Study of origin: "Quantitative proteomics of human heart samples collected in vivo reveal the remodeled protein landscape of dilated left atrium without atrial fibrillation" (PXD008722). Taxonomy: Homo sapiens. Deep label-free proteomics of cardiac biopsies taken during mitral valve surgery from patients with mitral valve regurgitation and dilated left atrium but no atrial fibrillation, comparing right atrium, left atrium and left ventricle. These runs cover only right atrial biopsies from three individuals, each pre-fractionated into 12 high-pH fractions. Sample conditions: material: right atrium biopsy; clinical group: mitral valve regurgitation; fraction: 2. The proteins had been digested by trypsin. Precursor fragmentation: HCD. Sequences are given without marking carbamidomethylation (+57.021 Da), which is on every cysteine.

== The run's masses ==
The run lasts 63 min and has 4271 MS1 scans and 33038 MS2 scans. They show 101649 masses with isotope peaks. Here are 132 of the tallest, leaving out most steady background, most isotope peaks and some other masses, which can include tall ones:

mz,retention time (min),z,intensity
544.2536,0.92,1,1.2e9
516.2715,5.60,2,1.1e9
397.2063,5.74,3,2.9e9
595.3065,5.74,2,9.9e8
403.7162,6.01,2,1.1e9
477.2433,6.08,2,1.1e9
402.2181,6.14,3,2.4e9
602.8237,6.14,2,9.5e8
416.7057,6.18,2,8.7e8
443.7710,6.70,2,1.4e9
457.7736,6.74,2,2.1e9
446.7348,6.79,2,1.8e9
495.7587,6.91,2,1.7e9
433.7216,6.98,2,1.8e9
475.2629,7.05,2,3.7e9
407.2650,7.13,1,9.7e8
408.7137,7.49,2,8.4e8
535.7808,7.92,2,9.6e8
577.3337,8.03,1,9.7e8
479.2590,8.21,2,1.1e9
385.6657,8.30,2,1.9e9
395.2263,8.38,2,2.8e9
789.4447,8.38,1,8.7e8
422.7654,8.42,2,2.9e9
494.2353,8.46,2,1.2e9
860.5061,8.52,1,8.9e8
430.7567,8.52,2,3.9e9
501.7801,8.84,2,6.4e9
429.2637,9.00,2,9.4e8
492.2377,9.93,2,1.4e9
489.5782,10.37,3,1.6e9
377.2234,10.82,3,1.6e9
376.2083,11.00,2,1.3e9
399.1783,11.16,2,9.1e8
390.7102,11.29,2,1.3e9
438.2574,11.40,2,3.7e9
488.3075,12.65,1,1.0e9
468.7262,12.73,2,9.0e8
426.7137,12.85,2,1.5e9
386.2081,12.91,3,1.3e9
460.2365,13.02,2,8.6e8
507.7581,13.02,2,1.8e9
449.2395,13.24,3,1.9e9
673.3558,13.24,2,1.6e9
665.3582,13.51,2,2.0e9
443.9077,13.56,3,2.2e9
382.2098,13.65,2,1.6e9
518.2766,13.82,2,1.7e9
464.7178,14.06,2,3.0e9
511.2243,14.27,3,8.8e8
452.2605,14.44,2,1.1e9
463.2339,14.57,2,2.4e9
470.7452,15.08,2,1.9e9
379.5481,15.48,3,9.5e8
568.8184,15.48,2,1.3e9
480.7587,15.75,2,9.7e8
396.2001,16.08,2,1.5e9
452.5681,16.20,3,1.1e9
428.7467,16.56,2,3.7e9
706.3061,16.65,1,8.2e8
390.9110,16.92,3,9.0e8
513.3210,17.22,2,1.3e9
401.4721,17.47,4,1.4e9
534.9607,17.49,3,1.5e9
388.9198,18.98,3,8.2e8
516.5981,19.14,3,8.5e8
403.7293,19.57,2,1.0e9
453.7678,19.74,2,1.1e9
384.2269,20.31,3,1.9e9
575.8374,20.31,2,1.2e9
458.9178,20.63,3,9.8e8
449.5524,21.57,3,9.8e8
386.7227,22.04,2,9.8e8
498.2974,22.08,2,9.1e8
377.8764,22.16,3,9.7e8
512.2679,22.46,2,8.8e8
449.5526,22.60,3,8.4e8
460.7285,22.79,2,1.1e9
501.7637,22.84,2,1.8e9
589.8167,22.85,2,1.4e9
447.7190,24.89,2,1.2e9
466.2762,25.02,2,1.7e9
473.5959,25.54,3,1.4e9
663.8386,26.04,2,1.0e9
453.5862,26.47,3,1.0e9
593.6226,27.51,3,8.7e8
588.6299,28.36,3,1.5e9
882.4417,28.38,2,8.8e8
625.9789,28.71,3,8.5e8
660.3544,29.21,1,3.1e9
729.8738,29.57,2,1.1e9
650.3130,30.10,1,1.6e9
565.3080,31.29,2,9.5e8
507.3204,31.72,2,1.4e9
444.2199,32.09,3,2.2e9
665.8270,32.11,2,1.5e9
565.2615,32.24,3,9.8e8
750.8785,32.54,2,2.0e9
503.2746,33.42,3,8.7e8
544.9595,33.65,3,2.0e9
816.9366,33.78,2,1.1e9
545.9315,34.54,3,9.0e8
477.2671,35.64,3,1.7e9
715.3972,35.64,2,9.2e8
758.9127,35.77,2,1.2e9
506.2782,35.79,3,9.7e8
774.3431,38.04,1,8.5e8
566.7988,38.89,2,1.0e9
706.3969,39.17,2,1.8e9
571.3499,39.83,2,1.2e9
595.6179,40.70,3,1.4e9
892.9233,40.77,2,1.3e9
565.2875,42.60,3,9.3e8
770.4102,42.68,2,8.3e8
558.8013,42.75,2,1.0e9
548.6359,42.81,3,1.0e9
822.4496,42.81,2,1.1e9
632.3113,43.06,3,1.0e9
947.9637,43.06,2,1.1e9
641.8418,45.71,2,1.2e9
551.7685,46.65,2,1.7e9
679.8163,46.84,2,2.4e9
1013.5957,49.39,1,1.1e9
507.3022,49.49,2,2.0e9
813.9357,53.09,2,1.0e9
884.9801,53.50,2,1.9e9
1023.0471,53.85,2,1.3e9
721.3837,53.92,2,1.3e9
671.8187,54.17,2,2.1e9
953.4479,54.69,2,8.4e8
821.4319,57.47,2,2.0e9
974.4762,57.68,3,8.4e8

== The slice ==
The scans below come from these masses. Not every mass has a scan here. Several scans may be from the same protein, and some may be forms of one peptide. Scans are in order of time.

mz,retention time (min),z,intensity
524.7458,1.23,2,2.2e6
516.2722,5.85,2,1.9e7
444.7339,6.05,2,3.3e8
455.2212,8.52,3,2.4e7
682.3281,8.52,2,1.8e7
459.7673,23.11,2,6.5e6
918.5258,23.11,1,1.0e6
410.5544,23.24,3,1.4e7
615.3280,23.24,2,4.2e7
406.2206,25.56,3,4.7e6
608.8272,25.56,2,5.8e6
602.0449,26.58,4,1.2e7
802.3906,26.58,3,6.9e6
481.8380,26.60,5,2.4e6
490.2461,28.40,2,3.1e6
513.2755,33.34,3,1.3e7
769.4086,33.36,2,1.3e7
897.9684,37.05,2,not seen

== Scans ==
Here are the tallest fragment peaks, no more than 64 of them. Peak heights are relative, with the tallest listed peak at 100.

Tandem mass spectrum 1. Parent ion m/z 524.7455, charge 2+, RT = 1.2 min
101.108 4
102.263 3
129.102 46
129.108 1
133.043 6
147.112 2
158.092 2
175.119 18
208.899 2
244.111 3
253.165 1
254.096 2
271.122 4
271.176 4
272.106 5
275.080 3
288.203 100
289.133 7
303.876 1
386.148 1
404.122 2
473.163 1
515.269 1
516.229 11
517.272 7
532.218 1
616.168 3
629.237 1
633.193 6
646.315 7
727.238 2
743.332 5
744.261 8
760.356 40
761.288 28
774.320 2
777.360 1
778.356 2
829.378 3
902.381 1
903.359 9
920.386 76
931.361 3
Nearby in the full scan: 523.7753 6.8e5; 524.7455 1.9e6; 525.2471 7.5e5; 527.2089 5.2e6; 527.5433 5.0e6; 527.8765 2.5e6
Interpreted peaks: 288.20 = y2, 920.39 = y7, 760.36 = y6, 761.29 = b6, 175.12 = y1, 516.23 = precursor-NH3²⁺, 903.36 = y7-NH3, 744.26 = b6-NH3, 517.27 = y4, 289.13 = b2, 646.32 = y5, 133.04 = immonium C(cam), 272.11 = b2-NH3, 743.33 = y6-NH3, 101.11 = a1, 271.18 = y2-NH3, 271.12 = b2-H2O, 275.08 = internal CN, 158.09 = y1-NH3, 404.12 = internal CNE, 532.22 = b4, 473.16 = internal NEND, 386.15 = b3-NH3, 902.38 = y7-H2O, 629.24 = b5-NH3
Top candidate: KCNENDIR (99%)

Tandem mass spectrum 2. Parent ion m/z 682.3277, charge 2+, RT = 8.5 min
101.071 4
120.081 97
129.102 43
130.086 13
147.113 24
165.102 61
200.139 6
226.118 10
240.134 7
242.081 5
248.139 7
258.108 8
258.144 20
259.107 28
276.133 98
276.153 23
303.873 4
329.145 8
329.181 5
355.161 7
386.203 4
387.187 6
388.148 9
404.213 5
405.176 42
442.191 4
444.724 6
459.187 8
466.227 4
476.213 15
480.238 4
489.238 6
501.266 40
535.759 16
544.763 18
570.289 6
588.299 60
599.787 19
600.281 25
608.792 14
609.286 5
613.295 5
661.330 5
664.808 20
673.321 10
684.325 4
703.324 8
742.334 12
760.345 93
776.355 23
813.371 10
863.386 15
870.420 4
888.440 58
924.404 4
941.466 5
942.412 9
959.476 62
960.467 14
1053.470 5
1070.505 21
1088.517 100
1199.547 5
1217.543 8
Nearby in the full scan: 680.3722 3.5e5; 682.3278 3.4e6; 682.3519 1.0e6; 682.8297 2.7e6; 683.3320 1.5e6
Interpreted peaks: 276.13 = b2, 120.08 = immonium F, 760.35 = y7, 959.48 = y9, 588.30 = y5, 888.44 = y8, 129.10 = y1-H2O, 405.18 = b3, 501.27 = y4, 259.11 = b2-NH3, 147.11 = y1, 776.36 = b7, 276.15 = y2, 258.14 = y2-H2O, 599.79 = y11-H2O²⁺, 476.21 = b4, 863.39 = b8, 608.79 = y11²⁺, 130.09 = y1-NH3, 742.33 = y7-H2O, 673.32 = precursor-H2O²⁺, 226.12 = internal PQ, 388.15 = b3-NH3, 703.32 = y6, 258.11 = internal QE, 329.15 = internal QEA, 1217.54 = b11, 459.19 = b4-NH3, 355.16 = internal PQE, 248.14 = a2, 387.19 = y3-NH3, 200.14 = internal AK, 444.72 = y8²⁺, 570.29 = y5-H2O, 941.47 = y9-H2O, 661.33 = b6, 329.18 = internal EAK, 404.21 = y3, 386.20 = y3-H2O, 442.19 = internal SPQE, 480.24 = y9²⁺, 101.07 = immonium Q
Top candidate: FQEAKGDSPQEK (99%)

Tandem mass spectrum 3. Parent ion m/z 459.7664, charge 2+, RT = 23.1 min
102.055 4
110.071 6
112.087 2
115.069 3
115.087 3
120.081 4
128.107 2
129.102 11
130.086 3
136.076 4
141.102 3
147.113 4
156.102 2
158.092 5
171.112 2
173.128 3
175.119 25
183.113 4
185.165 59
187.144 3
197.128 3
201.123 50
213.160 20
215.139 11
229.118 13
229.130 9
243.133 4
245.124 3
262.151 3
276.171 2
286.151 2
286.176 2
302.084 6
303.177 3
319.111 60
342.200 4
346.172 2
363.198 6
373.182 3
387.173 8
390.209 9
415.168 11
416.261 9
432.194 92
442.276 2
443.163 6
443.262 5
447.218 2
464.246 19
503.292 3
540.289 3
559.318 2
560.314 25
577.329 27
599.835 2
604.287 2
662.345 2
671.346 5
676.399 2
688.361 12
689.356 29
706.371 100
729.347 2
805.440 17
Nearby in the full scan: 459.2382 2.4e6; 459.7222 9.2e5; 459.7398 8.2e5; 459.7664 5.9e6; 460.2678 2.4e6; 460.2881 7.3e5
Interpreted peaks: 706.37 = y6, 185.17 = a2, 577.33 = y5, 175.12 = y1, 213.16 = b2, 464.25 = y4, 805.44 = y7, 688.36 = y6-H2O, 215.14 = internal LT, 363.20 = y3, 158.09 = y1-NH3, 342.20 = b3, 102.06 = immonium E, 243.13 = internal EL, 187.14 = internal LT-CO, 262.15 = y2, 245.12 = y2-NH3, 197.13 = internal LT-H2O, 447.22 = y4-NH3, 112.09 = immonium R-NH3, 346.17 = y3-NH3, 559.32 = y5-H2O
Top candidate: LVELTTSR (99%)
Likely also present: DLEGLSQR, 2+, precursor 459.24. Ions: 229.12 = b2, 303.18 = y2, 390.21 = y3, 503.29 = y4, 560.31 = y5, 689.36 = y6

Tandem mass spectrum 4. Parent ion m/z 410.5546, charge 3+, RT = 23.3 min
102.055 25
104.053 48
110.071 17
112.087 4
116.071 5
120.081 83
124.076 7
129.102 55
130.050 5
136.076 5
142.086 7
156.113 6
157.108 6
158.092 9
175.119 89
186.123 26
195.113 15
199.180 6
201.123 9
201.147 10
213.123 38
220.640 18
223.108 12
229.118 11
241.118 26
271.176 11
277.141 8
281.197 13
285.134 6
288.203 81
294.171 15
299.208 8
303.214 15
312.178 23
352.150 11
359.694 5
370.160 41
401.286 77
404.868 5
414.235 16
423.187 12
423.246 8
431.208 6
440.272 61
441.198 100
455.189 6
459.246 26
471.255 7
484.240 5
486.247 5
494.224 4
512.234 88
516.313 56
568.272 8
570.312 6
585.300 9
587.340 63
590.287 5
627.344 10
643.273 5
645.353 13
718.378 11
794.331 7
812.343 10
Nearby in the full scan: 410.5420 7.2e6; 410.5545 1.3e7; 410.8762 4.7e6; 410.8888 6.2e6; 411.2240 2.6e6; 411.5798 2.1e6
Interpreted peaks: 175.12 = y1, 288.20 = y2, 401.29 = y3, 516.31 = y4, 186.12 = b2, 414.24 = b4, 645.35 = y5, 281.20 = b3-H2O, 271.18 = y2-NH3, 812.34 = b8-NH3, 201.15 = y3²⁺, 627.34 = y5-H2O, 158.09 = y1-NH3, 585.30 = b6, 568.27 = b6-NH3, 299.21 = b3, 471.26 = b5, 157.11 = y1-H2O, 112.09 = immonium R-NH3
Top candidate: GKLDGNQ[Deamidated]DLIR (98%)

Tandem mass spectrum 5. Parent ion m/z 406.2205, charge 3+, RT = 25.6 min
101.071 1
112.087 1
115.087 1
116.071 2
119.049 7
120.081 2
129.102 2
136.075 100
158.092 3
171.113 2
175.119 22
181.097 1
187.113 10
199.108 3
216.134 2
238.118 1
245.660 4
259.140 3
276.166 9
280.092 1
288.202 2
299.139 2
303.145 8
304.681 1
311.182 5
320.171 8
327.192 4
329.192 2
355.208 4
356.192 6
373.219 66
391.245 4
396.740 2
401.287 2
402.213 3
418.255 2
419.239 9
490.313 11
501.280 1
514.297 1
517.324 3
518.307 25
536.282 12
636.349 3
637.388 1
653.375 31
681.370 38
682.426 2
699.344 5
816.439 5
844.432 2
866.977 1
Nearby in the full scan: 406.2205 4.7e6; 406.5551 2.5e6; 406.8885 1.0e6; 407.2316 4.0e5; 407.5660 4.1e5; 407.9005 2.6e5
Interpreted peaks: 136.08 = immonium Y, 373.22 = y3, 681.37 = b5, 653.38 = a5, 518.31 = b4, 175.12 = y1, 536.28 = y4, 490.31 = a4, 187.11 = y3²⁺, 276.17 = y2, 419.24 = b3, 320.17 = b2, 303.15 = b2-NH3, 356.19 = y3-NH3, 699.34 = y5, 816.44 = a6, 355.21 = y3-H2O, 391.25 = a3, 402.21 = b3-NH3, 259.14 = y2-NH3, 158.09 = y1-NH3, 199.11 = internal PT, 171.11 = internal PT-CO, 844.43 = b6, 112.09 = immonium R-NH3, 501.28 = b4-NH3, 181.10 = internal PT-H2O
Top candidate: YRVVYYPTR (99%)

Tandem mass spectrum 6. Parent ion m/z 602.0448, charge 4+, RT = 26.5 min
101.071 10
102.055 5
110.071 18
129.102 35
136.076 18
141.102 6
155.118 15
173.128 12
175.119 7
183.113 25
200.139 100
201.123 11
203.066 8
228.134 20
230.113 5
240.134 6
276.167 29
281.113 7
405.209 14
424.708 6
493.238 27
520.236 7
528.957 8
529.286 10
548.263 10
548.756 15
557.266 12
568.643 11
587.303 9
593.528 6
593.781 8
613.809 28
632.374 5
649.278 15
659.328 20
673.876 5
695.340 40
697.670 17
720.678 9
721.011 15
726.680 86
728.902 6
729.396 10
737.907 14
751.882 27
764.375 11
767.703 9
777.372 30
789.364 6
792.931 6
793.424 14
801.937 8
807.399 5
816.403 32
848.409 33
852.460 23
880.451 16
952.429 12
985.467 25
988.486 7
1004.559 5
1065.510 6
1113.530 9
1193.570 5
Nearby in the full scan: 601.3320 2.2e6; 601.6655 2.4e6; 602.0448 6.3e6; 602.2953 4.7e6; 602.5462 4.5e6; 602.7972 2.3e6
Interpreted peaks: 200.14 = a2, 726.68 = y18³⁺, 695.34 = y11²⁺, 848.41 = y7, 816.40 = y13²⁺, 777.37 = y6, 276.17 = y2, 613.81 = y10²⁺, 493.24 = y8²⁺, 751.88 = y12²⁺, 985.47 = y8, 183.11 = internal LS-H2O, 228.13 = b2, 659.33 = y16³⁺, 110.07 = immonium H, 136.08 = immonium Y, 697.67 = y17³⁺, 880.45 = y14²⁺, 548.76 = y9-NH3²⁺, 649.28 = y5, 405.21 = y3, 557.27 = y9²⁺, 173.13 = internal LS-CO, 764.38 = y19³⁺, 201.12 = internal LS, 548.26 = y9-H2O²⁺, 101.07 = immonium Q, 587.30 = y14³⁺, 1113.53 = y9, 203.07 = internal SD, 520.24 = y4, 175.12 = y1, 988.49 = y16²⁺, 1065.51 = b18²⁺, 424.71 = y7²⁺, 807.40 = y13-H2O²⁺, 102.06 = immonium E
Top candidate: NLSDSEKELYIQHAKEDETR (99%)

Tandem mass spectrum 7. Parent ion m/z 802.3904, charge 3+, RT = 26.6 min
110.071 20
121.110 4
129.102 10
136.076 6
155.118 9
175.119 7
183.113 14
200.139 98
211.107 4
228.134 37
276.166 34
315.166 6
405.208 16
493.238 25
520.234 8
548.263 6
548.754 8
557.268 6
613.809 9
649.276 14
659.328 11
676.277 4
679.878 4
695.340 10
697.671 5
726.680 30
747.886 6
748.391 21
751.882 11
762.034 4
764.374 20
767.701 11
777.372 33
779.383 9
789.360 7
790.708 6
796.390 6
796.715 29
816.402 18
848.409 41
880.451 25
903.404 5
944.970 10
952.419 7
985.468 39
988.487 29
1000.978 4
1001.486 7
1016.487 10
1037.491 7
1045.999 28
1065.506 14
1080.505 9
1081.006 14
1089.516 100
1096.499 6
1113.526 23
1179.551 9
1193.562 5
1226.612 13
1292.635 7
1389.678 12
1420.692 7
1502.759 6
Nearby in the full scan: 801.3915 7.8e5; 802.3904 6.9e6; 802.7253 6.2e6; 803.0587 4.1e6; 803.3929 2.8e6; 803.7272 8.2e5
The same neutral mass as scan 6, at another charge and at about the same time. Shared peaks include that scan's y11²⁺, y12²⁺, y13²⁺, y14²⁺, y16²⁺, y17³⁺, y18³⁺ and y19³⁺.
Interpreted peaks: 1089.52 = y18²⁺, 200.14 = a2, 848.41 = y7, 985.47 = y8, 228.13 = b2, 276.17 = y2, 777.37 = y6, 726.68 = y18³⁺, 988.49 = y16²⁺, 796.72 = precursor-NH3³⁺, 1046.00 = y17²⁺, 880.45 = y14²⁺, 493.24 = y8²⁺, 1113.53 = y9, 110.07 = immonium H, 764.37 = y19³⁺, 816.40 = y13²⁺, 405.21 = y3, 1065.51 = b18²⁺, 649.28 = y5, 1081.01 = y18-NH3²⁺, 1226.61 = y10, 1389.68 = y11, 751.88 = y12²⁺, 944.97 = y15²⁺, 695.34 = y11²⁺, 1016.49 = b9, 779.38 = b13²⁺, 1179.55 = b10, 613.81 = y10²⁺, 1080.51 = y18-H2O²⁺, 520.23 = y4, 548.75 = y9-NH3²⁺, 1037.49 = y17-NH3²⁺, 1420.69 = b12, 175.12 = y1, 1001.49 = b17²⁺+i, 1292.64 = b11, 315.17 = b3, 796.39 = precursor-H2O³⁺, 1502.76 = y12, 1096.50 = y9-NH3, 557.27 = y9²⁺, 548.26 = y9-H2O²⁺, 136.08 = immonium Y, 903.40 = b8, 697.67 = y17³⁺, 1000.98 = b17²⁺, 211.11 = b2-NH3
Top candidate: NLSDSEKELYIQHAKEDETR (99%)

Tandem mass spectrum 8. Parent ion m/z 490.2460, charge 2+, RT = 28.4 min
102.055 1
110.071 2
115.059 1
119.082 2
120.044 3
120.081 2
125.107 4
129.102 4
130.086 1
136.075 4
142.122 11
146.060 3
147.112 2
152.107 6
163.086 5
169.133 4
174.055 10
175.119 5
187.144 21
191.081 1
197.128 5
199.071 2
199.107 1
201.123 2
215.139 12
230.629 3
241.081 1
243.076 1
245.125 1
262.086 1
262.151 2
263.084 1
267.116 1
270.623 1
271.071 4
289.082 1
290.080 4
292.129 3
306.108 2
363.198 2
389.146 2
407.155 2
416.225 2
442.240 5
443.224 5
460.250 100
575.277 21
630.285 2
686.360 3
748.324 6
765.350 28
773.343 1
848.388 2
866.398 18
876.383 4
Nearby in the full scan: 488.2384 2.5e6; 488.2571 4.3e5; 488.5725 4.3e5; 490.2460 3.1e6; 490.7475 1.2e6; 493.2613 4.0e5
Interpreted peaks: 460.25 = y4, 765.35 = y6, 187.14 = a2, 575.28 = y5, 866.40 = y7, 215.14 = b2, 748.32 = y6-NH3, 443.22 = y4-NH3, 175.12 = y1, 442.24 = y4-H2O, 197.13 = b2-H2O, 292.13 = internal TW[Trp->Kynurenin], 230.63 = y4²⁺, 389.15 = internal TW[Trp->Kynurenin]D-H2O, 262.15 = y2, 363.20 = y3, 306.11 = internal W[Trp->Kynurenin]D, 848.39 = y7-H2O, 407.16 = internal TW[Trp->Kynurenin]D, 245.13 = y2-NH3, 199.11 = internal PT
Top candidate: LTW[Trp->Kynurenin]DPTSR (90%)

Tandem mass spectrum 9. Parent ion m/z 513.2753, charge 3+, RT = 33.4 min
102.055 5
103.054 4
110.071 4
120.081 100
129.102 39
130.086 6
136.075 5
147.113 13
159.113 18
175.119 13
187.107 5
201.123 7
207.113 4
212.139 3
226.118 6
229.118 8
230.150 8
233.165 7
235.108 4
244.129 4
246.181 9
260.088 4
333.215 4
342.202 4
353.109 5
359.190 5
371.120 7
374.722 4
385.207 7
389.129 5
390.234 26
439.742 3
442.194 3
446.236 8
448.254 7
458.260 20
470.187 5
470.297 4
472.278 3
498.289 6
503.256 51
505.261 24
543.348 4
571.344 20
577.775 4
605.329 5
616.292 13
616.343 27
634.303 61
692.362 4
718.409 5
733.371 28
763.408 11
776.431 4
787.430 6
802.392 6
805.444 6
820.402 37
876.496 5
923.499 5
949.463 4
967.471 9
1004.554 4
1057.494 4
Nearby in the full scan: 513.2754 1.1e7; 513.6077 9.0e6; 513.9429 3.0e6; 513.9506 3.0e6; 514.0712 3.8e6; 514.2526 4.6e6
Interpreted peaks: 120.08 = immonium F, 634.30 = y6, 129.10 = y1-H2O, 820.40 = y8, 733.37 = y7, 390.23 = y4, 505.26 = y5, 571.34 = b5, 458.26 = b4, 616.29 = y6-H2O, 147.11 = y1, 967.47 = y9, 246.18 = y2, 229.12 = internal EV, 230.15 = b2, 201.12 = internal EV-CO, 130.09 = y1-NH3, 805.44 = b7, 802.39 = y8-H2O, 787.43 = b7-H2O, 102.06 = immonium E, 187.11 = y4-NH3²⁺, 389.13 = internal EDGS, 718.41 = b6, 359.19 = b3, 543.35 = a5, 342.20 = internal EVI, 333.22 = y3, 235.11 = internal FS, 207.11 = internal FS-CO, 244.13 = y5-H2O²⁺, 260.09 = internal DGS, 949.46 = y9-H2O, 470.30 = internal KEVI, 212.14 = b2-H2O
Top candidate: TKEVIFSVEDGSVK (99%)

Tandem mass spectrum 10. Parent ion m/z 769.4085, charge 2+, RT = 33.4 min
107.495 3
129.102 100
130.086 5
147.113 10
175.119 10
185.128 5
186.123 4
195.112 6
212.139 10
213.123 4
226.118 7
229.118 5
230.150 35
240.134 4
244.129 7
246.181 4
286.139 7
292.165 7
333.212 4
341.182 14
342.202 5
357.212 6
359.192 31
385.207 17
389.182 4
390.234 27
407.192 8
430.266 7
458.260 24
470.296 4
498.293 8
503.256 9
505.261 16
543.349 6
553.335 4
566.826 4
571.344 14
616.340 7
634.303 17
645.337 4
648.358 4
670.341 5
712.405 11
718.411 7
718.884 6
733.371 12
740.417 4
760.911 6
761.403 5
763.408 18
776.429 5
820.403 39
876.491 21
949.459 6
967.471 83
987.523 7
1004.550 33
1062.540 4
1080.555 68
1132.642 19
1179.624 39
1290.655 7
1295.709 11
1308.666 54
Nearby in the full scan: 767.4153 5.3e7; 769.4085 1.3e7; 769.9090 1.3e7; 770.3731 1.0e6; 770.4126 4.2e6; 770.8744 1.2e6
Same neutral mass as scan 9, in a different charge state and at about the same time. Shared peaks include scan 9's y2, y3, y4, y5, y6, y7, y8 and y9.
Interpreted peaks: 129.10 = y1-H2O, 967.47 = y9, 1080.56 = y10, 1308.67 = y12, 1179.62 = y11, 820.40 = y8, 230.15 = b2, 359.19 = b3, 390.23 = y4, 458.26 = b4, 634.30 = y6, 505.26 = y5, 571.34 = b5, 341.18 = b3-H2O, 733.37 = y7, 147.11 = y1, 212.14 = b2-H2O, 1290.66 = y12-H2O, 718.41 = b6, 226.12 = internal GSV-H2O, 430.27 = a4, 244.13 = internal GSV, 949.46 = y9-H2O, 718.88 = y13²⁺, 357.21 = internal KEV, 543.35 = a5, 229.12 = internal EV, 130.09 = y1-NH3, 342.20 = internal EVI, 213.12 = b2-NH3, 470.30 = internal KEVI, 246.18 = y2, 553.34 = b5-H2O, 1062.54 = y10-H2O, 333.21 = y3
Top candidate: TKEVIFSVEDGSVK (99%)

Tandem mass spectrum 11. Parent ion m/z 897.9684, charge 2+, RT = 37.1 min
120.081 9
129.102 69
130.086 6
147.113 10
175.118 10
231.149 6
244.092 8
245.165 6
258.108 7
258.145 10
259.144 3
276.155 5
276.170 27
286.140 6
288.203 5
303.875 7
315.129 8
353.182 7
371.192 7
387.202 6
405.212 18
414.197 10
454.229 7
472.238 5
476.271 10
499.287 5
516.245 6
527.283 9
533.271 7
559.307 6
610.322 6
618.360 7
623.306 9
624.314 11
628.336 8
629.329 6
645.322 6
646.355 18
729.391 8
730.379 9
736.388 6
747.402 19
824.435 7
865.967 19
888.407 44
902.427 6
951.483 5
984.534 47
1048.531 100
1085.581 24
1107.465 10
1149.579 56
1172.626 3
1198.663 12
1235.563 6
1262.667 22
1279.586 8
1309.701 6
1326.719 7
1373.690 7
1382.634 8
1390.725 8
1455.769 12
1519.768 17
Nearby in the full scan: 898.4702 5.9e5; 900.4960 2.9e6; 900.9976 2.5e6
Interpreted peaks: 1048.53 = y9, 129.10 = y1-H2O, 1149.58 = y10, 984.53 = y9-CH4SO, 276.17 = b2, 1085.58 = y10-CH4SO, 1262.67 = y11, 747.40 = b6, 865.97 = precursor-CH4SO²⁺, 646.36 = b5, 405.21 = b3, 1519.77 = b13, 1198.66 = y11-CH4SO, 1455.77 = y13-CH4SO, 476.27 = y4, 147.11 = y1, 414.20 = internal TPSQ, 258.15 = y2-H2O, 623.31 = y5, 120.08 = immonium F, 730.38 = b6-NH3, 729.39 = b6-H2O, 1390.73 = y12, 371.19 = internal EQL, 533.27 = b4, 353.18 = internal EQL-H2O, 824.44 = y14²⁺, 1326.72 = y12-CH4SO, 618.36 = a5, 258.11 = internal EQ, 1373.69 = y12-NH3, 130.09 = y1-NH3, 286.14 = internal TPS, 629.33 = b5-NH3, 559.31 = y5-CH4SO, 736.39 = y6, 387.20 = b3-H2O, 516.25 = b4-NH3, 951.48 = y8, 276.16 = y2, 499.29 = internal KEQL, 472.24 = internal EQLT, 1172.63 = b10, 259.14 = b2-NH3
Top candidate: FKEQLTPSQIM[Oxidation]SLEK (99%)

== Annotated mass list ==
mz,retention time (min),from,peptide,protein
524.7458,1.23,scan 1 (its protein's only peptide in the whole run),KCNENDIR,CELF2 (rests on one peptide)
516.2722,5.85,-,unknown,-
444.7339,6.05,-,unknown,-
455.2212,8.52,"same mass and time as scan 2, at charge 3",FQEAKGDSPQEK,TFAM
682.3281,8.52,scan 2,FQEAKGDSPQEK,TFAM
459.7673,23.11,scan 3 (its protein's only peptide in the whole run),LVELTTSR,SBK3 (rests on one peptide)
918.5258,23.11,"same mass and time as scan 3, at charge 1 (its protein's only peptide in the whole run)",LVELTTSR,SBK3 (rests on one peptide)
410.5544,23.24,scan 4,GKLDGNQ[Deamidated]DLIR,IDH2
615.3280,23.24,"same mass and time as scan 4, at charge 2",GKLDGNQ[Deamidated]DLIR,IDH2
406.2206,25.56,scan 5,YRVVYYPTR,COL14A1
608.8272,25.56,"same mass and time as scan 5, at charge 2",YRVVYYPTR,COL14A1
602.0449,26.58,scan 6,NLSDSEKELYIQHAKEDETR,TFAM
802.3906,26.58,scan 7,NLSDSEKELYIQHAKEDETR,TFAM
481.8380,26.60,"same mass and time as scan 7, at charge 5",NLSDSEKELYIQHAKEDETR,TFAM
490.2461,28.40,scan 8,LTW[Trp->Kynurenin]DPTSR,COL14A1
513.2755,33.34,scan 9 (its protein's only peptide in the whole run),TKEVIFSVEDGSVK,EML2 (rests on one peptide)
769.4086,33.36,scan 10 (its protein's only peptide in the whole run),TKEVIFSVEDGSVK,EML2 (rests on one peptide)
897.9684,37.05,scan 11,FKEQLTPSQIM[Oxidation]SLEK,TFAM

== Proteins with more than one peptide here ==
- Scans 2, 6, 7 and 11: 3 peptides of Transcription factor A, mitochondrial (TFAM, Q00059). These scans cover residues 117-131, 170-181 and 191-210 of its 246 residues.
- Scans 5 and 8: 2 peptides of Collagen alpha-1(XIV) chain (COL14A1, Q05707). These scans cover residues 383-391 and 553-560 of its 1796 residues.